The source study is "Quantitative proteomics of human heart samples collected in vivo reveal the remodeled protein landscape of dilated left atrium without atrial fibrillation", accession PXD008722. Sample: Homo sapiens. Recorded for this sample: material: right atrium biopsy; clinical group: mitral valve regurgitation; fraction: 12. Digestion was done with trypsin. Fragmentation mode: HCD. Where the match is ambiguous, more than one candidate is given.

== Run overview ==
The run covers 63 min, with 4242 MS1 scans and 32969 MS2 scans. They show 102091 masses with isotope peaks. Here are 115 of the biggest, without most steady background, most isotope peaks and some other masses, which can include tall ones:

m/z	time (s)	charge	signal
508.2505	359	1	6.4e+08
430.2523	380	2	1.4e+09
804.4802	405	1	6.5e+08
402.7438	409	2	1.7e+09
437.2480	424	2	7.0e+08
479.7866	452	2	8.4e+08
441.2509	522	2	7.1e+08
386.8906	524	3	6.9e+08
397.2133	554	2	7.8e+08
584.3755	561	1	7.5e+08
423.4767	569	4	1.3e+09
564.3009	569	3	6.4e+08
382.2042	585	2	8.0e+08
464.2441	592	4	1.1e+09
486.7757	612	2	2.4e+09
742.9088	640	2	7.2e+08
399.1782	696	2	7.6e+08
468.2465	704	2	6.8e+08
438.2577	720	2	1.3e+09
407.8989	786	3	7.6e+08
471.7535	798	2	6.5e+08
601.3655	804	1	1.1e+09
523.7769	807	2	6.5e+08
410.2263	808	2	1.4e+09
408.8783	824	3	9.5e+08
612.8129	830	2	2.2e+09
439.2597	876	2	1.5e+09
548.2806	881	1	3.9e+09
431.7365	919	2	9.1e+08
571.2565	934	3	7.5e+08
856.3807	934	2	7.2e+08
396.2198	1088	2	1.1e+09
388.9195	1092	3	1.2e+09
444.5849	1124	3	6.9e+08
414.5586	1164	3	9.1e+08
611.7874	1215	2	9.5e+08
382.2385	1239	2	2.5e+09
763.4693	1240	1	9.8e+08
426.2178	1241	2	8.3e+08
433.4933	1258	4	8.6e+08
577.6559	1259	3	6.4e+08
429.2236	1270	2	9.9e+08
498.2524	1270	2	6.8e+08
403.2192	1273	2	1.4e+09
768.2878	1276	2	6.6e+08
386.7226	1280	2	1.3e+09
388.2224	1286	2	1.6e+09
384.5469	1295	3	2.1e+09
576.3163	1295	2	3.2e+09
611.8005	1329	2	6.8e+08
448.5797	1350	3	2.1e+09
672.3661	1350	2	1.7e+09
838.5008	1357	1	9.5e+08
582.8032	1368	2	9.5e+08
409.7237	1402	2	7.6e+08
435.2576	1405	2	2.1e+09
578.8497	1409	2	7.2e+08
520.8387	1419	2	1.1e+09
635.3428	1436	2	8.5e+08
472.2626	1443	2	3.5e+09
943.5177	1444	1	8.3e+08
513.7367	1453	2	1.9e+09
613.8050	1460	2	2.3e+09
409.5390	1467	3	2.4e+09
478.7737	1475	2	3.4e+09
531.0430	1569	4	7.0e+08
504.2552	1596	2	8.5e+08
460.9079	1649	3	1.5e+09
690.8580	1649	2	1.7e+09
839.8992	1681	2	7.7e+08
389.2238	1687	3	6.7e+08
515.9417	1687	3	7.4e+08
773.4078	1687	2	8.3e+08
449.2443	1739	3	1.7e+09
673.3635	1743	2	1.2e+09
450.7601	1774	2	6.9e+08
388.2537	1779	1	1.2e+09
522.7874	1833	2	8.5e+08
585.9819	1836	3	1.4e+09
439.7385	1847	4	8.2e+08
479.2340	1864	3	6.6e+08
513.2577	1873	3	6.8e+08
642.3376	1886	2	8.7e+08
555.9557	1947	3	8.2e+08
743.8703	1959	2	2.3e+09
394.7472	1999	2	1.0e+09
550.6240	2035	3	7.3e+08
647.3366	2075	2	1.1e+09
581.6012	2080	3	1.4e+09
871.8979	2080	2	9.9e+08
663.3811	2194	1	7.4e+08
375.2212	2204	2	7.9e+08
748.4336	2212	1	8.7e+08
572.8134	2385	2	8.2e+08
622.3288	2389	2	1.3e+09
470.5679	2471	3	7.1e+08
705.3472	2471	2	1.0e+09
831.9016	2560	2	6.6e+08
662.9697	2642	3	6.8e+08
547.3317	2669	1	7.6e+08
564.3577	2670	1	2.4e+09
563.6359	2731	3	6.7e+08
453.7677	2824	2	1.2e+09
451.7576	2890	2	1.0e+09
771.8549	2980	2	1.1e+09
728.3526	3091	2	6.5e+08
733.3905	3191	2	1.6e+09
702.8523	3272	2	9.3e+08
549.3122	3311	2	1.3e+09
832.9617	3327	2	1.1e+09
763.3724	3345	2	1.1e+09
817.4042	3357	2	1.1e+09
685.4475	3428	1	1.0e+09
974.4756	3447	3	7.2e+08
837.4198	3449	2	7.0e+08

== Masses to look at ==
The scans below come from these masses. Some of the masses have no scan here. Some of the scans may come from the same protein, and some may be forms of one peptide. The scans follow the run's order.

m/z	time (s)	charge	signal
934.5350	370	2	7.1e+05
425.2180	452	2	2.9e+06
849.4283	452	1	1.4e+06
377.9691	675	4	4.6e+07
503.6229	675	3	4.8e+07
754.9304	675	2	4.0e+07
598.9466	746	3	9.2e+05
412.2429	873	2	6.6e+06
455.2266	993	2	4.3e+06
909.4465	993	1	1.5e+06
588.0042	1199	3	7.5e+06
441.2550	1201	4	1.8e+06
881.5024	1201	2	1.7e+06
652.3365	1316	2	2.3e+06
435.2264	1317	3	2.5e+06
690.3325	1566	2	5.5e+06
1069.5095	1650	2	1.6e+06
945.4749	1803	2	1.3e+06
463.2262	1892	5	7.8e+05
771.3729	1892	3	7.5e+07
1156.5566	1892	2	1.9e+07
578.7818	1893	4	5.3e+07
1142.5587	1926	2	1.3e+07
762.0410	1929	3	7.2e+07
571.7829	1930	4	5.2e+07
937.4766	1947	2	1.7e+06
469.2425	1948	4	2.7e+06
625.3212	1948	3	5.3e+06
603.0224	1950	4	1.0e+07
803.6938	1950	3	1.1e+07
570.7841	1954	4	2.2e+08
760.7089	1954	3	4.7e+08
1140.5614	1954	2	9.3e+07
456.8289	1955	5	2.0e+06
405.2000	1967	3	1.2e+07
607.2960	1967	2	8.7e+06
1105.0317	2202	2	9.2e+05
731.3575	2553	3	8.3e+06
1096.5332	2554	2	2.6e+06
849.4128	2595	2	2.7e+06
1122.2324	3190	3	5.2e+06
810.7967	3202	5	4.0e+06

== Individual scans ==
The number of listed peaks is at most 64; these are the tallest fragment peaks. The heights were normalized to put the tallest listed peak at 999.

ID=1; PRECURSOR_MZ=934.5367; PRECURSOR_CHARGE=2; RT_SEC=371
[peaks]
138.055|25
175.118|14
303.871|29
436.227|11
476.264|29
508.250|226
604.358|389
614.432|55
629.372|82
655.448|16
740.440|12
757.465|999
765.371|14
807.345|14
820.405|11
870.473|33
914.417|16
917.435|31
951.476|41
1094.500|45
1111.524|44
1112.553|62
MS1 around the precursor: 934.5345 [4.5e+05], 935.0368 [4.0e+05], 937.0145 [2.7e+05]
Best match: no peptide assigned

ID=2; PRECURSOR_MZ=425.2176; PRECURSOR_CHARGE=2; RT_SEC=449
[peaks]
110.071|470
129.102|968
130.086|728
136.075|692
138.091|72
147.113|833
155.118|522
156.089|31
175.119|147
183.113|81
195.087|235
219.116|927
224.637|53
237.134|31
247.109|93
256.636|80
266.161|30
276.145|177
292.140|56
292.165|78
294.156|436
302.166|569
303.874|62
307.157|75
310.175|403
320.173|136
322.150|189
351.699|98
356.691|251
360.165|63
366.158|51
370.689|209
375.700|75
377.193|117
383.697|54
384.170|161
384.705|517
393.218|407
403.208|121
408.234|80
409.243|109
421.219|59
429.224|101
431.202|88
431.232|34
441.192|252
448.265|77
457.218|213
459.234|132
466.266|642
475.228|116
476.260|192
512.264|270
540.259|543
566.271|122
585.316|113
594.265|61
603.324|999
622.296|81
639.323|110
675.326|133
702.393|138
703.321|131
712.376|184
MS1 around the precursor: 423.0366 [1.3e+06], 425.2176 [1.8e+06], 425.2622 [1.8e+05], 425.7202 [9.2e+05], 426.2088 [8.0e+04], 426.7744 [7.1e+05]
Best match: M(+15.99)VHGVYK, firm, 99%
From: NADH dehydrogenase [ubiquinone] 1 beta subcomplex subunit 6 (NDUFB6, O95139)
Peak annotations: {"y1": 147.113, "y2": 310.175, "y3": 409.243, "y4": 466.266, "y5": 603.324, "y5++": 302.166, "y6": 702.393, "y6++": 351.699, "b2": 247.109, "b3": 384.170, "b4": 441.192, "b5": 540.259, "b6": 703.321, "y1-H2O": 129.102, "y1-NH3": 130.086, "y2-H2O": 292.165, "b2-CH4SO": 183.113, "b3-CH4SO": 320.173, "b3-H2O": 366.158, "b4-CH4SO": 377.193, "b5-CH4SO": 476.260, "b6-CH4SO": 639.323, "a2": 219.116, "a5": 512.264, "a6": 675.326, "precursor-CH4SO++": 393.218, "HG internal": 195.087, "VH internal": 237.134, "VHG internal": 294.156, "HGVY internal": 457.218, "imm H": 110.071, "imm Y": 136.075}

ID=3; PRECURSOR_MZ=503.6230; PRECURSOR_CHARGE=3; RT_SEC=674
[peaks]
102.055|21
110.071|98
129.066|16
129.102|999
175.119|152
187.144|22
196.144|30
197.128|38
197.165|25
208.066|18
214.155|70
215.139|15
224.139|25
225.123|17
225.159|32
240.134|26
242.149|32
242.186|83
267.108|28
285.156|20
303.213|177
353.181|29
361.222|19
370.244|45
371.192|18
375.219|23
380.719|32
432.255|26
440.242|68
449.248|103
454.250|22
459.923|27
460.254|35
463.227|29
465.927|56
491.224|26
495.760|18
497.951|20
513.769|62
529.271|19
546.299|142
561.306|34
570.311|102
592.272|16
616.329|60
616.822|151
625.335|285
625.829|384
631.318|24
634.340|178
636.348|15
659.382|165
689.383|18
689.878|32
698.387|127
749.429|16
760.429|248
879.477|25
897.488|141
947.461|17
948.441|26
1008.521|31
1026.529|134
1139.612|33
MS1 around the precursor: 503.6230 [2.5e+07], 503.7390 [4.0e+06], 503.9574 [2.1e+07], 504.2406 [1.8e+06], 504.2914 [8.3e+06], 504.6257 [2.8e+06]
Best match: LKQIEHTLNEKR, firm, 99%
From: cAMP-dependent protein kinase catalytic subunit alpha (PRKACA, P17612) (or a close relative)
Peak annotations: {"y1": 175.119, "y2": 303.213, "y3": 432.255, "y4": 546.299, "y5": 659.382, "y6": 760.429, "y6++": 380.719, "y7": 897.488, "y7++": 449.248, "y8": 1026.529, "y8++": 513.769, "y9": 1139.612, "y9++": 570.311, "y10++": 634.340, "y11++": 698.387, "y11+++": 465.927, "b2": 242.186, "b3": 370.244, "b6": 749.429, "b6++": 375.219, "y4-NH3": 529.271, "y7-H2O": 879.477, "y7-H2O++": 440.242, "y8-H2O": 1008.521, "y9-H2O++": 561.306, "y10-H2O++": 625.335, "y10-NH3++": 625.829, "y11-H2O++": 689.383, "y11-NH3++": 689.878, "b2-NH3": 225.159, "precursor-NH3+++": 497.951, "TL-CO internal": 187.144, "TL-H2O internal": 197.128, "QI-CO internal": 214.155, "TL internal": 215.139, "QI internal": 242.149, "EH internal": 267.108, "QIE-H2O internal": 353.181, "QIE internal": 371.192, "imm E": 102.055, "imm H": 110.071}

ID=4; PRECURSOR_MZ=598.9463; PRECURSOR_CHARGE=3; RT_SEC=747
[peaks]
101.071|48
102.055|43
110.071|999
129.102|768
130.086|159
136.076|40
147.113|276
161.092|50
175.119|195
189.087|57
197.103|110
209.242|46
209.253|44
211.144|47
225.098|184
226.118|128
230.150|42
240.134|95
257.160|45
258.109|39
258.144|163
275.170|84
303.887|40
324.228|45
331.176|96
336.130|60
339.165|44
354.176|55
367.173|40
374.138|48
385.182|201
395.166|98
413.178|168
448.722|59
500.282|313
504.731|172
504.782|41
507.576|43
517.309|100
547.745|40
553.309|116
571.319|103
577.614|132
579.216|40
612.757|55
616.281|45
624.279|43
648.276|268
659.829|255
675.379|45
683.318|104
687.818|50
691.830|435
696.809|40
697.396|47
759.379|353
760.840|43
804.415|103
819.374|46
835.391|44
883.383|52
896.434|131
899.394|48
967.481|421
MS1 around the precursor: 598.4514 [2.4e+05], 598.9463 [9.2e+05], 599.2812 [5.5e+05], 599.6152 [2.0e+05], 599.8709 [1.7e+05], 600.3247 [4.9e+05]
Best match: TSSHPEM(+15.99)LHGMAPQQK, firm, 99%
From: Muscular LMNA-interacting protein (MLIP, Q5VWP3)
Peak annotations: {"y1": 147.113, "y2": 275.170, "y4": 500.282, "y5": 571.319, "y7": 759.379, "y8": 896.434, "y8++": 448.722, "y12++": 691.830, "b2": 189.087, "b4": 413.178, "b8": 899.394, "b11++": 612.757, "b12++": 648.276, "b13++": 696.809, "b14++": 760.840, "y1-H2O": 129.102, "y1-NH3": 130.086, "y2-H2O": 257.160, "y2-NH3": 258.144, "y12-CH4SO++": 659.829, "y12-NH3++": 683.318, "b3-H2O": 258.109, "b4-H2O": 395.166, "b8-CH4SO": 835.391, "a2": 161.092, "a4": 385.182, "precursor-CH4SO+++": 577.614, "SH-CO internal": 197.103, "SH internal": 225.098, "PQ internal": 226.118, "PQQ internal": 354.176, "PEM(+15.99) internal": 374.138, "PEM(+15.99)LH internal": 624.279, "imm Q": 101.071, "imm E": 102.055, "imm H": 110.071}

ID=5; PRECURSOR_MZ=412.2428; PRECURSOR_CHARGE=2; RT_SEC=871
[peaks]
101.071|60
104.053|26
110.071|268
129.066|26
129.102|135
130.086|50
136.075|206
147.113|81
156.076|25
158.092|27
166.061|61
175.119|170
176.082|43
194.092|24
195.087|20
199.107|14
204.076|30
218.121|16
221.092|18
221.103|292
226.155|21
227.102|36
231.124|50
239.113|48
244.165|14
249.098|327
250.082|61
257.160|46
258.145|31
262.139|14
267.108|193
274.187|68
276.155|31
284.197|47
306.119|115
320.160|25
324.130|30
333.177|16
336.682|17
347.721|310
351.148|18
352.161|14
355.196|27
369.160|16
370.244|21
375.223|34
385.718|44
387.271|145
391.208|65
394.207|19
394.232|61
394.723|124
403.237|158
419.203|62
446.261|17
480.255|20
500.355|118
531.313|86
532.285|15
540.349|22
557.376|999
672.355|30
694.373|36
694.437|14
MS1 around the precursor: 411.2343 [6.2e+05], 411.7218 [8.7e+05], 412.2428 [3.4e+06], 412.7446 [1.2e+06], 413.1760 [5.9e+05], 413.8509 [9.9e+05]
Best match: EHGLLVR, firm, 99%
From: HBS1-like protein (HBS1L, Q9Y450)
Peak annotations: {"y1": 175.119, "y2": 274.187, "y3": 387.271, "y4": 500.355, "y5": 557.376, "y6": 694.437, "y6++": 347.721, "b2": 267.108, "b3": 324.130, "y1-NH3": 158.092, "y2-NH3": 257.160, "y3-NH3": 370.244, "y5-NH3": 540.349, "b2-H2O": 249.098, "b3-H2O": 306.119, "b4-H2O": 419.203, "b5-H2O": 532.285, "a2": 239.113, "precursor-H2O++": 403.237, "HG internal": 195.087, "GLL internal": 284.197, "imm H": 110.071}

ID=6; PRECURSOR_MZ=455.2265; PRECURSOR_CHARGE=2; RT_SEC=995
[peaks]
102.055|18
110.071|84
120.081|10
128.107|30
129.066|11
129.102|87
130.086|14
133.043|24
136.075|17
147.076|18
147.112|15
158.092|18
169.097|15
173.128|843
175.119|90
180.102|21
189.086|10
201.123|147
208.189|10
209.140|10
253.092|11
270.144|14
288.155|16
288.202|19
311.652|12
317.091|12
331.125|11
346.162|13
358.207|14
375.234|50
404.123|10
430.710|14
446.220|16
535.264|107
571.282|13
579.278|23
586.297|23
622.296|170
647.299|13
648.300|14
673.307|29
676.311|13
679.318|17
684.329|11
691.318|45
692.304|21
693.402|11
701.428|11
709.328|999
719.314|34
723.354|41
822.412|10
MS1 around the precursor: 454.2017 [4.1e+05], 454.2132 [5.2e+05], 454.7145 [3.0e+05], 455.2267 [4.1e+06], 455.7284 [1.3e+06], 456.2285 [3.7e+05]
Best match: SLSSC(+57.02)SLR, firm, 99%
From: Muscular LMNA-interacting protein (MLIP, Q5VWP3)
Peak annotations: {"y1": 175.119, "y2": 288.202, "y3": 375.234, "y4": 535.264, "y5": 622.296, "y5++": 311.652, "y6": 709.328, "y7": 822.412, "b2": 201.123, "b3": 288.155, "y1-NH3": 158.092, "y3-NH3": 358.207, "y6-H2O": 691.318, "y6-NH3": 692.304, "y6-H2O++": 346.162, "b3-H2O": 270.144, "a2": 173.128, "precursor-H2O++": 446.220, "imm C(cam)": 133.043}

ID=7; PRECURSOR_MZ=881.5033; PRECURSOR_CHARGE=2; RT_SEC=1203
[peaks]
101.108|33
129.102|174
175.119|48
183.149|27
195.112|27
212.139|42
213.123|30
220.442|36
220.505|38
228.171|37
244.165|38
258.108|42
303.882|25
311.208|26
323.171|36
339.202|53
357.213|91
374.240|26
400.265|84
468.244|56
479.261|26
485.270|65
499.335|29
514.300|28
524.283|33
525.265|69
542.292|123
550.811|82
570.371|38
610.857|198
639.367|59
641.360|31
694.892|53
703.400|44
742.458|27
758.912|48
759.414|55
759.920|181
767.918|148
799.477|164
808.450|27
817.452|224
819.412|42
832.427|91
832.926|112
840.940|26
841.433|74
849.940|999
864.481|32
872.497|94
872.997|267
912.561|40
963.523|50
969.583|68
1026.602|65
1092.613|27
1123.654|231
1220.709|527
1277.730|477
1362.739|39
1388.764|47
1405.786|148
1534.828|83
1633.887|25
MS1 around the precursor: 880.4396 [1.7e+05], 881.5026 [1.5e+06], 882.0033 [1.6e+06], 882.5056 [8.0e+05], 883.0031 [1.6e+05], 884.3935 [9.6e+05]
Best match: KVEQGPPGGIGTAAVRPK, firm, 99%
From: Muscular LMNA-interacting protein (MLIP, Q5VWP3)
Peak annotations: {"y2": 244.165, "y3": 400.265, "y4": 499.335, "y5": 570.371, "y7": 742.458, "y8": 799.477, "y9": 912.561, "y10": 969.583, "y11": 1026.602, "y12": 1123.654, "y13": 1220.709, "y13++": 610.857, "y14": 1277.730, "y14++": 639.367, "y15": 1405.786, "y15++": 703.400, "y16": 1534.828, "y16++": 767.918, "y17": 1633.887, "y17++": 817.452, "b2": 228.171, "b3": 357.213, "b4": 485.270, "b5": 542.292, "b10": 963.523, "b15": 1362.739, "b16++": 759.920, "b17++": 808.450, "y1-H2O": 129.102, "y15-NH3": 1388.764, "y16-H2O++": 758.912, "b3-H2O": 339.202, "b4-NH3": 468.244, "b5-H2O": 524.283, "b5-NH3": 525.265, "b9-H2O": 832.427, "a1": 101.108, "a5": 514.300, "precursor-H2O++": 872.497, "PP internal": 195.112, "EQ internal": 258.108, "PPGGIG internal": 479.261, "y16-H2O++ 13C": 759.414}

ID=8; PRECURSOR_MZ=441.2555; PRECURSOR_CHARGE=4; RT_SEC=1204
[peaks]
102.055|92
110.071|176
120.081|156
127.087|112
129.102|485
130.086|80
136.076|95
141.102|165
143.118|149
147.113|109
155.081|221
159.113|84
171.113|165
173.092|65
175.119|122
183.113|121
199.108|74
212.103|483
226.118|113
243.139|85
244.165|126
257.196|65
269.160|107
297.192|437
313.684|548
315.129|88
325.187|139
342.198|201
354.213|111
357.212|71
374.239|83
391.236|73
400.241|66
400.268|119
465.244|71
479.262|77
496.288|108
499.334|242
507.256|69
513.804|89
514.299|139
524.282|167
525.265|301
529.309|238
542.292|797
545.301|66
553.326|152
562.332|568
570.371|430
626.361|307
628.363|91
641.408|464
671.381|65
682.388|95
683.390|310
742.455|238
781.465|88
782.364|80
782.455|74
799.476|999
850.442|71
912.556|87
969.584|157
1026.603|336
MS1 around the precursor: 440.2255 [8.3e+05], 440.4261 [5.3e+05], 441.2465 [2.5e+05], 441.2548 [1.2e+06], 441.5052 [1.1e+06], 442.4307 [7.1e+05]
Same neutral mass as scan 7, at another charge and at about the same time. Recurring here: scan 7's y3, y4, y5, y7, y8, y9, y10 and y11.
Best match: KVEQGPPGGIGTAAVRPK, firm, 99%
From: Muscular LMNA-interacting protein (MLIP, Q5VWP3)
Peak annotations: {"y1": 147.113, "y2": 244.165, "y3": 400.268, "y4": 499.334, "y5": 570.371, "y6": 641.408, "y7": 742.455, "y8": 799.476, "y8++": 400.241, "y9": 912.556, "y10": 969.584, "y11": 1026.603, "y11++": 513.804, "y12++": 562.332, "y17+++": 545.301, "b3": 357.212, "b4++": 243.139, "b5": 542.292, "b9": 850.442, "y1-H2O": 129.102, "y1-NH3": 130.086, "y8-H2O": 781.465, "y8-NH3": 782.455, "y8-H2O++": 391.236, "y12-H2O++": 553.326, "b5-H2O": 524.282, "b5-NH3": 525.265, "a5": 514.299, "GP-CO internal": 127.087, "GI-CO internal": 143.118, "GP internal": 155.081, "GI internal": 171.113, "TA internal": 173.092, "PGG internal": 212.103, "EQG internal": 315.129, "PGGI internal": 325.187, "PPGGIG internal": 479.262, "imm E": 102.055}

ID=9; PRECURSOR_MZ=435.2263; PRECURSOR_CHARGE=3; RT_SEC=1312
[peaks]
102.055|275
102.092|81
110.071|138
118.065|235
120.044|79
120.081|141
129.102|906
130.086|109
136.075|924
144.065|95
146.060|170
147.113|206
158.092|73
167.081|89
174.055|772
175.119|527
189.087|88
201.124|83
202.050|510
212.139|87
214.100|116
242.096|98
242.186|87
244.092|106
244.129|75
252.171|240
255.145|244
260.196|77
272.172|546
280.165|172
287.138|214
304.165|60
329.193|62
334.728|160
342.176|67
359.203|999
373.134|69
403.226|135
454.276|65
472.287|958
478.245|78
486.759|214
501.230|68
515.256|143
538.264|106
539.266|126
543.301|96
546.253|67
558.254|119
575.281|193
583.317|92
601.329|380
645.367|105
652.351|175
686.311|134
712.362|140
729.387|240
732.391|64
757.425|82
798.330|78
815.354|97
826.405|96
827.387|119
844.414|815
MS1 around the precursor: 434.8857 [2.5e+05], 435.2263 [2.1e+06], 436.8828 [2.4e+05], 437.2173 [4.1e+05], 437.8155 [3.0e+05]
Best match: W(+31.99)LKDQELSPR, good, 90%
From: NADH dehydrogenase [ubiquinone] 1 beta subcomplex subunit 6 (NDUFB6, O95139)
Peak annotations: {"y1": 175.119, "y2": 272.172, "y3": 359.203, "y4": 472.287, "y5": 601.329, "y6": 729.387, "y7": 844.414, "y8++": 486.759, "y9++": 543.301, "b4": 575.281, "y1-NH3": 158.092, "y2-NH3": 255.145, "y3-NH3": 342.176, "y4-H2O": 454.276, "y5-H2O": 583.317, "y6-NH3": 712.362, "y7-H2O": 826.405, "y7-NH3": 827.387, "y8-NH3++": 478.245, "b4-NH3": 558.254, "b5-NH3": 686.311, "b6-NH3": 815.354, "a2": 304.165, "LS internal": 201.124, "LK internal": 242.186, "DQ internal": 244.092, "KD internal": 244.129, "DQE internal": 373.134, "KDQE internal": 501.230, "imm E": 102.055}

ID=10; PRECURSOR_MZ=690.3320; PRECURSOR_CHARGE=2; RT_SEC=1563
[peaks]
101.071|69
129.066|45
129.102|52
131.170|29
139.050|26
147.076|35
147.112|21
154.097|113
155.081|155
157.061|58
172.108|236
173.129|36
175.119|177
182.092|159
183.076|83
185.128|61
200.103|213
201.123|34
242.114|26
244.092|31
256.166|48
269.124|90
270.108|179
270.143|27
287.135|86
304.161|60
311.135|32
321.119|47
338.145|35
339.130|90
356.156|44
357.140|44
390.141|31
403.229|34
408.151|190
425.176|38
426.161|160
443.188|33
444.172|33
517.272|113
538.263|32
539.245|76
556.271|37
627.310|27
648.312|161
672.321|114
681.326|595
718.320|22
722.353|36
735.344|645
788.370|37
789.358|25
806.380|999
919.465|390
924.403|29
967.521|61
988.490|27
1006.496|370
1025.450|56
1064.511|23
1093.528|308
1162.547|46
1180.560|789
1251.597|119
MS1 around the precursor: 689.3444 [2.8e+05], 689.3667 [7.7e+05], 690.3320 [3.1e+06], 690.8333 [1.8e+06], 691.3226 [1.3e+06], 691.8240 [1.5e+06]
Best match: QASSSLASMNVER, firm, 99%
From: Muscular LMNA-interacting protein (MLIP, Q5VWP3)
Peak annotations: {"y1": 175.119, "y2": 304.161, "y3": 403.229, "y4": 517.272, "y5": 648.312, "y6": 735.344, "y7": 806.380, "y8": 919.465, "y9": 1006.496, "y10": 1093.528, "y11": 1180.560, "y12": 1251.597, "b2": 200.103, "b3": 287.135, "y6-NH3": 718.320, "y7-H2O": 788.370, "y7-NH3": 789.358, "y9-H2O": 988.490, "y10-H2O++": 538.263, "y11-H2O": 1162.547, "b2-H2O": 182.092, "b2-NH3": 183.076, "b3-H2O": 269.124, "b3-NH3": 270.108, "b4-H2O": 356.156, "b4-NH3": 357.140, "b5-H2O": 443.188, "b5-NH3": 444.172, "b6-H2O": 556.271, "b7-H2O": 627.310, "a1": 101.071, "a2": 172.108, "precursor-H2O++": 681.326, "SL-CO internal": 173.129, "LA internal": 185.128, "SL internal": 201.123}

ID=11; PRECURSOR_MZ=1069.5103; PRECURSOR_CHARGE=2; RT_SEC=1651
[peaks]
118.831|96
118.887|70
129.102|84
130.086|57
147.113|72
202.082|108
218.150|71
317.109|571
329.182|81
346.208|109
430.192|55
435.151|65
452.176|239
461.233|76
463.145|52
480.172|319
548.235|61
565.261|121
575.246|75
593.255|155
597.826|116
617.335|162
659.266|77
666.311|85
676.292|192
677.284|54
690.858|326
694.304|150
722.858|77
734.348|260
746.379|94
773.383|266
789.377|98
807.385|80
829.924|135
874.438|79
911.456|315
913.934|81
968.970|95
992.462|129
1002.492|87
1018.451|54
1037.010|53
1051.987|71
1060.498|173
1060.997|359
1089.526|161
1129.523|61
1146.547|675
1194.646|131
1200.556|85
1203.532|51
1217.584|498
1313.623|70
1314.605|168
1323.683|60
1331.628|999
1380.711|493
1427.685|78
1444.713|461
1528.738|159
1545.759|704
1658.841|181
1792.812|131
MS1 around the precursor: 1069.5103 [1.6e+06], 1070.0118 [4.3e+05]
Best match: SNDYLTLNAGSQQERDQAK, firm, 99%
From: Muscular LMNA-interacting protein (MLIP, Q5VWP3)
Peak annotations: {"y1": 147.113, "y2": 218.150, "y3": 346.208, "y4": 461.233, "y5": 617.335, "y6": 746.379, "y7": 874.438, "y8": 1002.492, "y9": 1089.526, "y10": 1146.547, "y11": 1217.584, "y12": 1331.628, "y12++": 666.311, "y13": 1444.713, "y13++": 722.858, "y14": 1545.759, "y14++": 773.383, "y15": 1658.841, "y15++": 829.924, "y16++": 911.456, "y17++": 968.970, "b2": 202.082, "b3": 317.109, "b4": 480.172, "b5": 593.255, "b6": 694.304, "b7": 807.385, "b9": 992.462, "b16": 1792.812, "y1-H2O": 129.102, "y1-NH3": 130.086, "y3-NH3": 329.182, "y10-NH3": 1129.523, "y10-NH3++": 565.261, "y11-NH3": 1200.556, "y12-H2O": 1313.623, "y12-NH3": 1314.605, "y13-NH3": 1427.685, "y14-NH3": 1528.738, "b4-NH3": 463.145, "b5-H2O": 575.246, "b6-H2O": 676.292, "b7-H2O": 789.377, "a4": 452.176, "precursor-H2O++": 1060.498, "precursor-NH3++": 1060.997}

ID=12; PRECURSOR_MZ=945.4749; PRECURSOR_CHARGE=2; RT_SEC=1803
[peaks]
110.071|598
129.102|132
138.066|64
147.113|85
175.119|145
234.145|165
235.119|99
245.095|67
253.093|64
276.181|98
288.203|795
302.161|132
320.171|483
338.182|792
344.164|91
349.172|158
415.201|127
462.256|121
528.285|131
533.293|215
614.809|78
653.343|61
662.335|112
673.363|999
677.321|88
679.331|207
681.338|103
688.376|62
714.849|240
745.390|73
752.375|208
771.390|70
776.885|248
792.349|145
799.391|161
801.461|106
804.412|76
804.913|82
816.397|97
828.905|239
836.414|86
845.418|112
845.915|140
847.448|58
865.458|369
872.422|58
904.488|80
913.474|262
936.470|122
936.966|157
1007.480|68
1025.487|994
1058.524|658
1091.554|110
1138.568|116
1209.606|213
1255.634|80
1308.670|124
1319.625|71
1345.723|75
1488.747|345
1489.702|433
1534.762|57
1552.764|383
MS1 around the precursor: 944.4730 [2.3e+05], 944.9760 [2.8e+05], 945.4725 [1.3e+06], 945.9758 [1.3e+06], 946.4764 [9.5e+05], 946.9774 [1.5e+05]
Best match: LSHPM(+15.99)VAIPEHEALDSK, firm, 99%
From: Muscular LMNA-interacting protein (MLIP, Q5VWP3)
Peak annotations: {"y1": 147.113, "y2": 234.145, "y3": 349.172, "y4": 462.256, "y5": 533.293, "y6": 662.335, "y7": 799.391, "y9": 1025.487, "y10": 1138.568, "y11": 1209.606, "y12": 1308.670, "y14": 1552.764, "y14++": 776.885, "y15++": 845.418, "b3": 338.182, "b6": 681.338, "b7": 752.375, "b8": 865.458, "b10": 1091.554, "b11++": 614.809, "b12++": 679.331, "b13++": 714.849, "b14++": 771.390, "b15++": 828.905, "b16++": 872.422, "y1-H2O": 129.102, "y9-H2O": 1007.480, "y14-H2O": 1534.762, "y15-H2O++": 836.414, "b3-H2O": 320.171, "b7-CH4SO": 688.376, "b8-CH4SO": 801.461, "b8-H2O": 847.448, "a6": 653.343, "precursor-CH4SO++": 913.474, "precursor-H2O++": 936.470, "precursor-NH3++": 936.966, "HP internal": 235.119, "PM(+15.99) internal": 245.095, "PM(+15.99)V internal": 344.164, "PM(+15.99)VA internal": 415.201, "PM(+15.99)VAI internal": 528.285, "PEHEAL internal": 677.321, "imm H": 110.071, "y15++ 13C": 845.915}

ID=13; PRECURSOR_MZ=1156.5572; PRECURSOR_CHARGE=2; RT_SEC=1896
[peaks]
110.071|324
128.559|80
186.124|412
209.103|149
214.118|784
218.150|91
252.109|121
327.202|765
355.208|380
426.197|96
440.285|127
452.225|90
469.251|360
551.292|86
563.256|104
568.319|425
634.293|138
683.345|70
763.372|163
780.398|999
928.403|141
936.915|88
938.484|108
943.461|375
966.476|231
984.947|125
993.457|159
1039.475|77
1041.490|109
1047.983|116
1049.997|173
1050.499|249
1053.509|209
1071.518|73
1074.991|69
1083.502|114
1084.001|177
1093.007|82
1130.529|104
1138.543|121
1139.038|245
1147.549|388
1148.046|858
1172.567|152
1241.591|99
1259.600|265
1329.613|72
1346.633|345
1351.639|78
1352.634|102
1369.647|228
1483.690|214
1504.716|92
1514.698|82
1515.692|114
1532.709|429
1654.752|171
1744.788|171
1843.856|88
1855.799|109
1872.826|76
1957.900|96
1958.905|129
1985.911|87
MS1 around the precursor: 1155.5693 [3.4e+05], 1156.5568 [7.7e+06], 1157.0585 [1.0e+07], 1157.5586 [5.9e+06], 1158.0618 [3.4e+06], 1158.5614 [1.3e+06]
Best match: NVIIW(+31.99)GNHSSTQYPDVNHAK, good, 90%
From: Malate dehydrogenase, cytoplasmic (MDH1, P40925)
Peak annotations: {"y2": 218.150, "y3": 355.208, "y4": 469.251, "y5": 568.319, "y6": 683.345, "y7": 780.398, "y8": 943.461, "y9": 1071.518, "y10": 1172.567, "y11": 1259.600, "y12": 1346.633, "y13": 1483.690, "y15": 1654.752, "y16": 1872.826, "y16++": 936.915, "y17": 1985.911, "y17++": 993.457, "y18++": 1049.997, "b2": 214.118, "b3": 327.202, "b4": 440.285, "b8": 966.476, "b9": 1053.509, "b11": 1241.591, "b12": 1369.647, "b13": 1532.709, "b15": 1744.788, "b16": 1843.856, "b17": 1957.900, "b18++": 1047.983, "b19++": 1083.502, "y4-NH3": 452.225, "y5-NH3": 551.292, "y7-NH3": 763.372, "y12-NH3": 1329.613, "y16-NH3": 1855.799, "y16-NH3++": 928.403, "y17-NH3++": 984.947, "y18-NH3++": 1041.490, "b12-H2O": 1351.639, "b13-H2O": 1514.698, "b13-NH3": 1515.692, "b18-NH3++": 1039.475, "b19-NH3++": 1074.991, "a2": 186.124, "a8": 938.484, "a13": 1504.716, "precursor-H2O++": 1147.549, "precursor-NH3++": 1148.046, "HA internal": 209.103, "NH internal": 252.109, "PDVN internal": 426.197, "PDVNH internal": 563.256, "PDVNHA internal": 634.293, "imm H": 110.071, "y18++ 13C": 1050.499, "b19++ 13C": 1084.001, "b12-H2O 13C": 1352.634, "b17 13C": 1958.905}

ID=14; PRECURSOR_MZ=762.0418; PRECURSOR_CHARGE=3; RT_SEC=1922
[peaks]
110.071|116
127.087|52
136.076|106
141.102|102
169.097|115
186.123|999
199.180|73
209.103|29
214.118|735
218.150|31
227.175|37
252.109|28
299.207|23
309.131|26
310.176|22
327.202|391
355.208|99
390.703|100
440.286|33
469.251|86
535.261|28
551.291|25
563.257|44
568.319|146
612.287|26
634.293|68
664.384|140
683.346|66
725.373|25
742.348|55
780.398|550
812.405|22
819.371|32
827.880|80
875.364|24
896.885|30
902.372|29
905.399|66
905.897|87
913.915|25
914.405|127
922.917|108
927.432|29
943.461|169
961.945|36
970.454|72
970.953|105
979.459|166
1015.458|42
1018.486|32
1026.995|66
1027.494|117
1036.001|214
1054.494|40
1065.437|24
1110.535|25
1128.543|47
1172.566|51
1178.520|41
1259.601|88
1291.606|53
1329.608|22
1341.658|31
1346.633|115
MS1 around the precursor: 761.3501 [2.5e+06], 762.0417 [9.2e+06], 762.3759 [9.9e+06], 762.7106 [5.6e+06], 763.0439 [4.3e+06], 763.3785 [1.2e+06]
Relative to scan 13, this peptide measures about 28.00 Da lighter. Recurring here: that scan's y4, y5, y6, y7, y8, y10, y11 and y12. Shifted by that mass, divided by the ion's charge: that scan's b12 to 1341.658, y16++ to 922.917, y17++ to 979.459, y18++ to 1036.001.
Best match: NVIIW(+3.99)GNHSSTQYPDVNHAK, good, 90%
From: Malate dehydrogenase, cytoplasmic (MDH1, P40925)
Peak annotations: {"y2": 218.150, "y3": 355.208, "y4": 469.251, "y5": 568.319, "y6": 683.346, "y7": 780.398, "y7++": 390.703, "y8": 943.461, "y10": 1172.566, "y11": 1259.601, "y12": 1346.633, "y13++": 742.348, "y15++": 827.880, "y16++": 922.917, "y17++": 979.459, "y18++": 1036.001, "b2": 214.118, "b3": 327.202, "b4": 440.286, "b12": 1341.658, "y5-NH3": 551.291, "y9-NH3": 1054.494, "y12-NH3": 1329.608, "y15-NH3++": 819.371, "y16-H2O++": 913.915, "y16-NH3++": 914.405, "y17-H2O++": 970.454, "y17-NH3++": 970.953, "y18-H2O++": 1026.995, "y18-NH3++": 1027.494, "b3-NH3": 310.176, "a2": 186.123, "a3": 299.207, "II-CO internal": 199.180, "HA internal": 209.103, "II internal": 227.175, "NH internal": 252.109, "GNH internal": 309.131, "PDVNH internal": 563.257, "PDVNHA internal": 634.293, "imm H": 110.071, "imm Y": 136.076}

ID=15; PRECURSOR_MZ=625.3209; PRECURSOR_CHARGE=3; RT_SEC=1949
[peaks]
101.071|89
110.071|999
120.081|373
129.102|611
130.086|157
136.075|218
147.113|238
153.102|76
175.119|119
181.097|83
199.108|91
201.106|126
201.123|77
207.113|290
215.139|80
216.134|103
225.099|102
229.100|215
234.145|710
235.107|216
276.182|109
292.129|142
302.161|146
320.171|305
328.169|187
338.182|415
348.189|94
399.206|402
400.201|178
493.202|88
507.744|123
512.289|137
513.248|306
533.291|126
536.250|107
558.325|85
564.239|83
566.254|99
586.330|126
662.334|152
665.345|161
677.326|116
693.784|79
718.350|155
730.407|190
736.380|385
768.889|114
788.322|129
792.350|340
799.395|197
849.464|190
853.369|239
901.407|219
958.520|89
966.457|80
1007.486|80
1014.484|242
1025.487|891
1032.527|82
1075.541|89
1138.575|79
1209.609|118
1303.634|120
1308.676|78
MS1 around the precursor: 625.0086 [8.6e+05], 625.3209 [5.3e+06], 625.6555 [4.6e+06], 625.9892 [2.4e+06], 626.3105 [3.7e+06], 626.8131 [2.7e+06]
Compared with scan 12, this peptide measures about 15.99 Da lighter. Shared peaks include that scan's y2, y5, y6, y7, y9, y10, y11 and y12. Shifted by that mass, divided by the ion's charge: that scan's b6 to 665.345, b7 to 736.380, b8 to 849.464, y14++ to 768.889.
Best match: LSHPMVAIPEHEALDSK, firm, 99%
From: Muscular LMNA-interacting protein (MLIP, Q5VWP3)
Peak annotations: {"y1": 147.113, "y2": 234.145, "y5": 533.291, "y6": 662.334, "y7": 799.395, "y7++": 400.201, "y9": 1025.487, "y9++": 513.248, "y10": 1138.575, "y11": 1209.609, "y12": 1308.676, "y14++": 768.889, "b2": 201.123, "b3": 338.182, "b6": 665.345, "b7": 736.380, "b8": 849.464, "y1-H2O": 129.102, "y1-NH3": 130.086, "y2-H2O": 216.134, "y9-H2O": 1007.486, "b3-H2O": 320.171, "PM-CO internal": 201.106, "SH internal": 225.099, "PM internal": 229.100, "PMV internal": 328.169, "PMVA internal": 399.206, "PEHE internal": 493.202, "PMVAI internal": 512.289, "PEHEA internal": 564.239, "PEHEAL internal": 677.326, "imm H": 110.071}

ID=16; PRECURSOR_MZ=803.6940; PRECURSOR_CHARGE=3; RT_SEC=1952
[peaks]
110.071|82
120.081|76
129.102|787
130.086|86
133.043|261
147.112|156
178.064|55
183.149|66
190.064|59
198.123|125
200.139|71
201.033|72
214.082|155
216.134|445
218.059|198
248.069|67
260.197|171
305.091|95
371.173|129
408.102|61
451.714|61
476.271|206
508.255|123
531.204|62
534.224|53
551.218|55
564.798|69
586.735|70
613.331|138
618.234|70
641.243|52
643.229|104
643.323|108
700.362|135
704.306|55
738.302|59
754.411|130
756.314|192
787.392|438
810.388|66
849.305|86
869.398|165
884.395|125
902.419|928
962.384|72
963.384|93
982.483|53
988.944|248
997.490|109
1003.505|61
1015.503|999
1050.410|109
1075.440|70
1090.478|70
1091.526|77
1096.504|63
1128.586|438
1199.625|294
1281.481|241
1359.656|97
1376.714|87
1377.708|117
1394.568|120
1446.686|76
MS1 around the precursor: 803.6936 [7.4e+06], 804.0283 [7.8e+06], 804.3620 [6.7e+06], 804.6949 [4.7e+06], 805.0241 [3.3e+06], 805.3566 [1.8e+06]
Best match: GC(+57.02)SKPLC(+57.02)C(+57.02)SC(+57.02)ALLDSSHSELK, firm, 99%
From: Protein PML (PML, P29590)
Peak annotations: {"y1": 147.112, "y2": 260.197, "y4": 476.271, "y5": 613.331, "y6": 700.362, "y7": 787.392, "y8": 902.419, "y8++": 451.714, "y9": 1015.503, "y9++": 508.255, "y10": 1128.586, "y10++": 564.798, "y11": 1199.625, "y12": 1359.656, "y13": 1446.686, "y17++": 988.944, "y19++": 1096.504, "b2": 218.059, "b3": 305.091, "b6": 643.323, "b8": 963.384, "b9": 1050.410, "b11": 1281.481, "b11++": 641.243, "b12": 1394.568, "b19++": 1075.440, "y1-H2O": 129.102, "y1-NH3": 130.086, "y9-H2O": 997.490, "a2": 190.064, "SK-H2O internal": 198.123, "SK internal": 216.134, "C(+57.02)S internal": 248.069, "PLC(+57.02) internal": 371.173, "C(+57.02)C(+57.02)S internal": 408.102, "PLC(+57.02)C(+57.02) internal": 531.204, "PLC(+57.02)C(+57.02)S internal": 618.234, "imm H": 110.071, "imm C(cam)": 133.043}

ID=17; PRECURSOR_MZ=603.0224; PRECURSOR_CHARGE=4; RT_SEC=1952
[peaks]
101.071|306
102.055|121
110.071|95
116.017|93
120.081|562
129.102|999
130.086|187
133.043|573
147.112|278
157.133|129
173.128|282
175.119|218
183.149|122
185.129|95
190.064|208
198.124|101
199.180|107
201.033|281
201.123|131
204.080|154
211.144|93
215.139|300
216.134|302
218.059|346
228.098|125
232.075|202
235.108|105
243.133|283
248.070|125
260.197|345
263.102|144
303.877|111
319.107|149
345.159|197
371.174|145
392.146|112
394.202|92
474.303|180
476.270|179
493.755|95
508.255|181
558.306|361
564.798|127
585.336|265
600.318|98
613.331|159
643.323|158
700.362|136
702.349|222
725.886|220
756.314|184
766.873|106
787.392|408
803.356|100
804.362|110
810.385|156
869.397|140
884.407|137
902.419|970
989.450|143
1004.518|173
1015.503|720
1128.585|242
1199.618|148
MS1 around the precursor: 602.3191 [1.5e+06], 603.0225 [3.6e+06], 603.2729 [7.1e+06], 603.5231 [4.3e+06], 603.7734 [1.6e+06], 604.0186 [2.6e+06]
The same neutral mass as scan 16, in a different charge state and at about the same time. Recurring here: scan 16's y6, y7, y8, y9, y9++, y10, y10++ and y11.
Best match: GC(+57.02)SKPLC(+57.02)C(+57.02)SC(+57.02)ALLDSSHSELK, firm, 99%
From: Protein PML (PML, P29590)
Peak annotations: {"y1": 147.112, "y2": 260.197, "y4": 476.270, "y5": 613.331, "y6": 700.362, "y7": 787.392, "y7++": 394.202, "y8": 902.419, "y9": 1015.503, "y9++": 508.255, "y10": 1128.585, "y10++": 564.798, "y11": 1199.618, "y11++": 600.318, "b2": 218.059, "b6": 643.323, "b7": 803.356, "y1-H2O": 129.102, "y1-NH3": 130.086, "y8-H2O": 884.407, "a2": 190.064, "SC(+57.02)A internal": 319.107, "C(+57.02)AL internal": 345.159, "PLC(+57.02) internal": 371.174, "imm E": 102.055, "imm H": 110.071, "imm C(cam)": 133.043}

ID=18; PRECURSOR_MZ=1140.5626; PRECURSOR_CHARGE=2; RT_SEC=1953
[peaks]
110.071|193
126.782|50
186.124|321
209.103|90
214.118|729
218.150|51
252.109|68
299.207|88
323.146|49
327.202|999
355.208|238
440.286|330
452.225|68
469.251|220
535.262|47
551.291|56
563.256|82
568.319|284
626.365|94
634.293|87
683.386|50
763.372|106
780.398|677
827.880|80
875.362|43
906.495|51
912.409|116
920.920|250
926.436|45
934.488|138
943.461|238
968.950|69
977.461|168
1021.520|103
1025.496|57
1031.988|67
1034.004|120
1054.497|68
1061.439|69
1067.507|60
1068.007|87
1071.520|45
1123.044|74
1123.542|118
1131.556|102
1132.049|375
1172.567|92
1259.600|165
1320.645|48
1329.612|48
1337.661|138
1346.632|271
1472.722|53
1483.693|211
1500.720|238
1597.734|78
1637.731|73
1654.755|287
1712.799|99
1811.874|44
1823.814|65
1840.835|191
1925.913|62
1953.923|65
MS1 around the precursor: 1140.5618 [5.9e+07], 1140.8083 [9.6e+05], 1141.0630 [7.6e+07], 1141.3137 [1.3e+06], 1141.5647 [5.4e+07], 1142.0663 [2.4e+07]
Compared with scan 14, the neutral mass is about 3.99 Da lighter. Shared peaks include scan 14's y4, y5, y7, y8, y10, y11, y12 and y15++. Moved by the same mass, divided by the ion's charge: scan 14's b12 to 1337.661, y16++ to 920.920, y17++ to 977.461, y18++ to 1034.004.
Best match: NVIIWGNHSSTQYPDVNHAK, firm, 99%
From: Malate dehydrogenase, cytoplasmic (MDH1, P40925)
Peak annotations: {"y2": 218.150, "y3": 355.208, "y4": 469.251, "y5": 568.319, "y7": 780.398, "y8": 943.461, "y9": 1071.520, "y10": 1172.567, "y11": 1259.600, "y12": 1346.632, "y13": 1483.693, "y14": 1597.734, "y15": 1654.755, "y15++": 827.880, "y16": 1840.835, "y16++": 920.920, "y17": 1953.923, "y17++": 977.461, "y18++": 1034.004, "b2": 214.118, "b3": 327.202, "b4": 440.286, "b5": 626.365, "b6": 683.386, "b8": 934.488, "b9": 1021.520, "b12": 1337.661, "b13": 1500.720, "b15": 1712.799, "b16": 1811.874, "b17": 1925.913, "b18++": 1031.988, "b19++": 1067.507, "y4-NH3": 452.225, "y5-NH3": 551.291, "y7-NH3": 763.372, "y8-NH3": 926.436, "y9-NH3": 1054.497, "y12-NH3": 1329.612, "y15-NH3": 1637.731, "y16-NH3": 1823.814, "y16-NH3++": 912.409, "y17-NH3++": 968.950, "y18-NH3++": 1025.496, "a2": 186.124, "a3": 299.207, "a8": 906.495, "a13": 1472.722, "precursor-H2O++": 1131.556, "precursor-NH3++": 1132.049, "HA internal": 209.103, "NH internal": 252.109, "NHA internal": 323.146, "PDVNH internal": 563.256, "PDVNHA internal": 634.293, "imm H": 110.071, "b19++ 13C": 1068.007}

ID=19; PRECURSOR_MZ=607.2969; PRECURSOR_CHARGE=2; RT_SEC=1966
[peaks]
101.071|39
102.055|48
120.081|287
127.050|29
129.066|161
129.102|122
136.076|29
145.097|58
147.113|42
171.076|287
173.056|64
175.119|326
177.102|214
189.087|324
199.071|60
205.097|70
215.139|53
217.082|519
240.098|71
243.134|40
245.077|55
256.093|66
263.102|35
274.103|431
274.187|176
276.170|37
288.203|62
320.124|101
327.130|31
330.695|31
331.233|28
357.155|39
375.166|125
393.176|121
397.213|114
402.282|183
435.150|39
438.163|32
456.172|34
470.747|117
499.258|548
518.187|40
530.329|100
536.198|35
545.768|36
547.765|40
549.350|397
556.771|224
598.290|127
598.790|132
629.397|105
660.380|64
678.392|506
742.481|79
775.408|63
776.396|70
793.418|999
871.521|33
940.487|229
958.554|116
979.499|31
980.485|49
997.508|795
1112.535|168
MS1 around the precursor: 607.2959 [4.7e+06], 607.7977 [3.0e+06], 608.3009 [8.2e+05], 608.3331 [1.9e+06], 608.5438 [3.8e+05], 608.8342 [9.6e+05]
Best match: TDGFDEFKVR, firm, 99%
From: Protein PML (PML, P29590)
Peak annotations: {"y1": 175.119, "y2": 274.187, "y3": 402.282, "y4": 549.350, "y5": 678.392, "y6": 793.418, "y6++": 397.213, "y7": 940.487, "y7++": 470.747, "y8": 997.508, "y8++": 499.258, "y9": 1112.535, "y9++": 556.771, "b2": 217.082, "b3": 274.103, "b5": 536.198, "y5-H2O": 660.380, "y5-H2O++": 330.695, "y6-H2O": 775.408, "y6-NH3": 776.396, "y8-H2O": 979.499, "y8-NH3": 980.485, "y9-H2O++": 547.765, "b2-H2O": 199.071, "b3-H2O": 256.093, "b5-H2O": 518.187, "a2": 189.087, "precursor-H2O++": 598.290, "DG internal": 173.056, "GF-CO internal": 177.102, "GF internal": 205.097, "DE internal": 245.077, "FD internal": 263.102, "FK internal": 276.170, "DGF internal": 320.124, "DGFD internal": 435.150, "imm E": 102.055, "imm F": 120.081, "precursor-H2O++ 13C": 598.790}

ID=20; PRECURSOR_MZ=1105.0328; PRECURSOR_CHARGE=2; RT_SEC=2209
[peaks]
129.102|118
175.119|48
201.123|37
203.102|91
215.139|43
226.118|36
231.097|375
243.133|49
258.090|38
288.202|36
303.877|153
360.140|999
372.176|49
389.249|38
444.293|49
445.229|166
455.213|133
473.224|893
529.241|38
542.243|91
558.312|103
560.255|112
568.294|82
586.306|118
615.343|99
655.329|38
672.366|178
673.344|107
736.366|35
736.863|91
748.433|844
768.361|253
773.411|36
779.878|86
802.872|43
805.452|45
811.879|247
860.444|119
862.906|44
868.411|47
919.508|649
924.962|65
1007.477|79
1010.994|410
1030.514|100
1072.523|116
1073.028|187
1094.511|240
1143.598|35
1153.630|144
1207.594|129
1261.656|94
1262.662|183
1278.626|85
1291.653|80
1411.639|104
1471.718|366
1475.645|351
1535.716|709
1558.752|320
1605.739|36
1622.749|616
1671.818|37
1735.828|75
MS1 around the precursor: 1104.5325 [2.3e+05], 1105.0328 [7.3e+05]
Best match: TEELISPC(+57.02)ALSM(+15.99)STGPENKK at M+1, firm, 99%
From: Muscular LMNA-interacting protein (MLIP, Q5VWP3)
Peak annotations: {"y3": 389.249, "y5": 615.343, "y6": 672.366, "y7": 773.411, "y8": 860.444, "y9": 1007.477, "y10": 1094.511, "y11": 1207.594, "y12": 1278.626, "y14": 1535.716, "y14++": 768.361, "y15": 1622.749, "y15++": 811.879, "y16": 1735.828, "y16++": 868.411, "y17++": 924.962, "b2": 231.097, "b3": 360.140, "b4": 473.224, "b5": 586.306, "b6": 673.344, "y1-H2O": 129.102, "y10-CH4SO": 1030.514, "y11-CH4SO": 1143.598, "y14-CH4SO": 1471.718, "y14-CH4SO++": 736.366, "y15-CH4SO": 1558.752, "y15-CH4SO++": 779.878, "y15-H2O++": 802.872, "b4-H2O": 455.213, "b5-H2O": 568.294, "b6-H2O": 655.329, "a2": 203.102, "a4": 445.229, "a5": 558.312, "precursor-CH4SO++": 1072.523, "IS internal": 201.123, "EL-CO internal": 215.139, "EL internal": 243.133, "PC(+57.02) internal": 258.090, "EEL internal": 372.176, "PC(+57.02)ALS internal": 529.241, "y14-CH4SO++ 13C": 736.863, "precursor-CH4SO++ 13C": 1073.028}

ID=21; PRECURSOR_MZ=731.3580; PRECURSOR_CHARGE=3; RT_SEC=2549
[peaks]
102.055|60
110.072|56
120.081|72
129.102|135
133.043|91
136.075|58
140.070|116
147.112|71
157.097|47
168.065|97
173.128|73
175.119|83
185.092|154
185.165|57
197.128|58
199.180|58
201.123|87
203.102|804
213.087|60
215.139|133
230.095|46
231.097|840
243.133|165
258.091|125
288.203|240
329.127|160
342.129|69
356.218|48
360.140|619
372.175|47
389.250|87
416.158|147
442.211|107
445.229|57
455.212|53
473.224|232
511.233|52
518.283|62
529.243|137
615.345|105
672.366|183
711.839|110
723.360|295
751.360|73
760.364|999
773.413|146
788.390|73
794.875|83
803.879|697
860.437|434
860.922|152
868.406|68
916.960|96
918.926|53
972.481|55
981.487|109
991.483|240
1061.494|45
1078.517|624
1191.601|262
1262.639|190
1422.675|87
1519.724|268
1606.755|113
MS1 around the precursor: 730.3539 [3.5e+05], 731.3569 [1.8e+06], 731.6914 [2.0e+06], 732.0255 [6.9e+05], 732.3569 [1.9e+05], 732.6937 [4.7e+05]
Best match: TEELISPC(+57.02)ALSMSTGPENKK, firm, 99%
From: Muscular LMNA-interacting protein (MLIP, Q5VWP3)
Peak annotations: {"y1": 147.112, "y3": 389.250, "y5": 615.345, "y6": 672.366, "y7": 773.413, "y8": 860.437, "y9": 991.483, "y10": 1078.517, "y11": 1191.601, "y12": 1262.639, "y13": 1422.675, "y13++": 711.839, "y14": 1519.724, "y14++": 760.364, "y15": 1606.755, "y15++": 803.879, "y17++": 916.960, "y18++": 981.487, "b2": 231.097, "b3": 360.140, "b4": 473.224, "y1-H2O": 129.102, "y10-NH3": 1061.494, "y14-H2O++": 751.360, "y15-H2O++": 794.875, "y18-H2O++": 972.481, "b2-H2O": 213.087, "b3-H2O": 342.129, "b4-H2O": 455.212, "a2": 203.102, "a4": 445.229, "SP-CO internal": 157.097, "IS-CO internal": 173.128, "SP internal": 185.092, "IS internal": 201.123, "EL-CO internal": 215.139, "PC(+57.02)-CO internal": 230.095, "EL internal": 243.133, "PC(+57.02) internal": 258.091, "PC(+57.02)A internal": 329.127, "ELI internal": 356.218, "EEL internal": 372.175, "SPC(+57.02)A internal": 416.158, "PC(+57.02)AL internal": 442.211, "PC(+57.02)ALS internal": 529.243, "imm E": 102.055, "imm C(cam)": 133.043}

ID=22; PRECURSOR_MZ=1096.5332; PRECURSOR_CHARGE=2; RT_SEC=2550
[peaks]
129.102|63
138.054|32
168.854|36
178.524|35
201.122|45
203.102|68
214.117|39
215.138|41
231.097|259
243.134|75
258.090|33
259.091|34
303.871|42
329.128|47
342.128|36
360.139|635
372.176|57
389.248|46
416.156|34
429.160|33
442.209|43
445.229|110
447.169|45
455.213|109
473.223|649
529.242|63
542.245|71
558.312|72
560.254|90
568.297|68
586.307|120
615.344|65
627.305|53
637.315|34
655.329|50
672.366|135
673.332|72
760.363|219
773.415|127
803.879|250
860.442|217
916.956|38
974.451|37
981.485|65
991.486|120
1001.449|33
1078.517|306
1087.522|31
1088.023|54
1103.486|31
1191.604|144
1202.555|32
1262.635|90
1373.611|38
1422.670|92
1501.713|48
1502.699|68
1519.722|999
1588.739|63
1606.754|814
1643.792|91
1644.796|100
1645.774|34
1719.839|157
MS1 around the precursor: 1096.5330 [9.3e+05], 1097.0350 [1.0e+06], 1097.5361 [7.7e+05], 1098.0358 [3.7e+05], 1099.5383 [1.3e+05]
Same neutral mass as scan 21, in a different charge state and at about the same time. Recurring here: scan 21's y12, y13, y14, y14++, y15, y15++, y17++ and y18++.
Best match: TEELISPC(+57.02)ALSMSTGPENKK, firm, 99%
From: Muscular LMNA-interacting protein (MLIP, Q5VWP3)
Peak annotations: {"y3": 389.248, "y5": 615.344, "y6": 672.366, "y7": 773.415, "y8": 860.442, "y9": 991.486, "y10": 1078.517, "y11": 1191.604, "y12": 1262.635, "y13": 1422.670, "y14": 1519.722, "y14++": 760.363, "y15": 1606.754, "y15++": 803.879, "y16": 1719.839, "y17++": 916.956, "y18++": 981.485, "b2": 231.097, "b3": 360.139, "b4": 473.223, "b5": 586.307, "b6": 673.332, "y1-H2O": 129.102, "y9-NH3": 974.451, "y14-H2O": 1501.713, "y15-H2O": 1588.739, "b3-H2O": 342.128, "b4-H2O": 455.213, "b5-H2O": 568.297, "b6-H2O": 655.329, "a2": 203.102, "a4": 445.229, "a5": 558.312, "precursor-H2O++": 1087.522, "precursor-NH3++": 1088.023, "IS internal": 201.122, "EL-CO internal": 215.138, "EL internal": 243.134, "PC(+57.02) internal": 258.090, "EE internal": 259.091, "PC(+57.02)A internal": 329.128, "EEL internal": 372.176, "SPC(+57.02)A internal": 416.156, "PC(+57.02)AL internal": 442.209, "PC(+57.02)ALS internal": 529.242}

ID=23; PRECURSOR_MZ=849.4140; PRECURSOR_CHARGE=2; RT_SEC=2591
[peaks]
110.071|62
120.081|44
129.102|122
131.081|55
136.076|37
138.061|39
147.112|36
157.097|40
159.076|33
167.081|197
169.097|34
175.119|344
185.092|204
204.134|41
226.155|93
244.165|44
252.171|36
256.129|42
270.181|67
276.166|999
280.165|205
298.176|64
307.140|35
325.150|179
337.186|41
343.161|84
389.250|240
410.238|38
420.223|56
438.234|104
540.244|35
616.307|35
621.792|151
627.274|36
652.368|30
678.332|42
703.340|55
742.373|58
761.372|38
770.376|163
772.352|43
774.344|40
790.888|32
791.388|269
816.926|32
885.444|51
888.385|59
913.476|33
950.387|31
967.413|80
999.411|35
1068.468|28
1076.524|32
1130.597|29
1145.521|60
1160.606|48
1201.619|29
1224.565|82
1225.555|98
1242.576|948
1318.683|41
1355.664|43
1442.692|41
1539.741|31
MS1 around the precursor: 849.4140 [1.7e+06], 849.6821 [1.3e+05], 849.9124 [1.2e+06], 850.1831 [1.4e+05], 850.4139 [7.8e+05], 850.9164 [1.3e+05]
Best match: SAPSIPKENFSC(+47.98)LTR, good, 90%
From: Malate dehydrogenase, cytoplasmic (MDH1, P40925)
Peak annotations: {"y1": 175.119, "y2": 276.166, "y3": 389.250, "y4": 540.244, "y5": 627.274, "y6": 774.344, "y7": 888.385, "y9": 1145.521, "y10": 1242.576, "y10++": 621.792, "y11": 1355.664, "y11++": 678.332, "y12": 1442.692, "y13": 1539.741, "y13++": 770.376, "b2": 159.076, "b3": 256.129, "b4": 343.161, "y8-H2O": 999.411, "y10-H2O": 1224.565, "y10-NH3": 1225.555, "y13-H2O++": 761.372, "b4-H2O": 325.150, "b5-H2O": 438.234, "a2": 131.081, "PS-CO internal": 157.097, "PS-H2O internal": 167.081, "AP internal": 169.097, "PS internal": 185.092, "PK internal": 226.155, "PSI-H2O internal": 280.165, "PSI internal": 298.176, "PKENF internal": 616.307, "PSIPKE internal": 652.368, "PKENFS internal": 703.340, "imm F": 120.081}

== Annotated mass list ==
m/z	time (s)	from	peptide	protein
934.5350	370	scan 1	not assigned	-
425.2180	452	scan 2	M(+15.99)VHGVYK	NDUFB6
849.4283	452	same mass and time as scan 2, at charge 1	M(+15.99)VHGVYK	NDUFB6
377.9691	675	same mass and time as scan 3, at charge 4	LKQIEHTLNEKR	PRKACA (or a close relative)
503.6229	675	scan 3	LKQIEHTLNEKR	PRKACA (or a close relative)
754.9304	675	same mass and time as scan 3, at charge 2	LKQIEHTLNEKR	PRKACA (or a close relative)
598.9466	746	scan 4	TSSHPEM(+15.99)LHGMAPQQK	MLIP
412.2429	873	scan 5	EHGLLVR	HBS1L
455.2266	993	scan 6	SLSSC(+57.02)SLR	MLIP
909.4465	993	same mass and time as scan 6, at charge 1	SLSSC(+57.02)SLR	MLIP
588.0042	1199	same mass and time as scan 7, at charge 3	KVEQGPPGGIGTAAVRPK	MLIP
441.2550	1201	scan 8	KVEQGPPGGIGTAAVRPK	MLIP
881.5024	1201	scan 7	KVEQGPPGGIGTAAVRPK	MLIP
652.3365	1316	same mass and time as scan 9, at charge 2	W(+31.99)LKDQELSPR	NDUFB6
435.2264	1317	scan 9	W(+31.99)LKDQELSPR	NDUFB6
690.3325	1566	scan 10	QASSSLASMNVER	MLIP
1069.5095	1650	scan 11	SNDYLTLNAGSQQERDQAK	MLIP
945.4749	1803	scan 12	LSHPM(+15.99)VAIPEHEALDSK	MLIP
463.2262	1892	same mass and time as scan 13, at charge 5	NVIIW(+31.99)GNHSSTQYPDVNHAK	MDH1
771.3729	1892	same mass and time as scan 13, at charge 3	NVIIW(+31.99)GNHSSTQYPDVNHAK	MDH1
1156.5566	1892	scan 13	NVIIW(+31.99)GNHSSTQYPDVNHAK	MDH1
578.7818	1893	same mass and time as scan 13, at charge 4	NVIIW(+31.99)GNHSSTQYPDVNHAK	MDH1
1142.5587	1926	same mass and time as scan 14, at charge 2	NVIIW(+3.99)GNHSSTQYPDVNHAK	MDH1
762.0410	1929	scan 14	NVIIW(+3.99)GNHSSTQYPDVNHAK	MDH1
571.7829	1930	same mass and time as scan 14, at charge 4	NVIIW(+3.99)GNHSSTQYPDVNHAK	MDH1
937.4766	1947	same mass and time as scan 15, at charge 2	LSHPMVAIPEHEALDSK	MLIP
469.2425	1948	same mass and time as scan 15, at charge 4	LSHPMVAIPEHEALDSK	MLIP
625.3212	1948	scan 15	LSHPMVAIPEHEALDSK	MLIP
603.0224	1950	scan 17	GC(+57.02)SKPLC(+57.02)C(+57.02)SC(+57.02)ALLDSSHSELK	PML
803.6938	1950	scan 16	GC(+57.02)SKPLC(+57.02)C(+57.02)SC(+57.02)ALLDSSHSELK	PML
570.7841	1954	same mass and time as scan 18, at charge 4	NVIIWGNHSSTQYPDVNHAK	MDH1
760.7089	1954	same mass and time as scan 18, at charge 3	NVIIWGNHSSTQYPDVNHAK	MDH1
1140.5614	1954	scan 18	NVIIWGNHSSTQYPDVNHAK	MDH1
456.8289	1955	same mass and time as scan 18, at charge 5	NVIIWGNHSSTQYPDVNHAK	MDH1
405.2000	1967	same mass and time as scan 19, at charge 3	TDGFDEFKVR	PML
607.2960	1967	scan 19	TDGFDEFKVR	PML
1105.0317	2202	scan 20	TEELISPC(+57.02)ALSM(+15.99)STGPENKK at M+1	MLIP
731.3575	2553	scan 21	TEELISPC(+57.02)ALSMSTGPENKK	MLIP
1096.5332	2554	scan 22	TEELISPC(+57.02)ALSMSTGPENKK	MLIP
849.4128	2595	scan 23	SAPSIPKENFSC(+47.98)LTR	MDH1
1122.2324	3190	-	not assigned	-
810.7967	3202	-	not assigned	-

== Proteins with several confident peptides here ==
- Scans 2 and 9: 2 peptides of NADH dehydrogenase [ubiquinone] 1 beta subcomplex subunit 6 (NDUFB6, O95139). These scans cover residues 22-31 and 60-66 of its 128 residues.
- Scans 4, 6, 7, 8, 10, 11, 12, 15, 20, 21 and 22: 7 peptides of Muscular LMNA-interacting protein (MLIP, Q5VWP3). These scans cover residues 87-105, 156-173, 197-212, 465-472, 513-525, 718-737 and 975-991 of its 993 residues.
- Scans 13, 14, 18 and 23: 2 peptides of Malate dehydrogenase, cytoplasmic (MDH1, P40925). These scans cover residues 143-157 and 180-199 of its 334 residues.
- Scans 16, 17 and 19: 2 peptides of Protein PML (PML, P29590). These scans cover residues 206-226 and 373-382 of its 882 residues.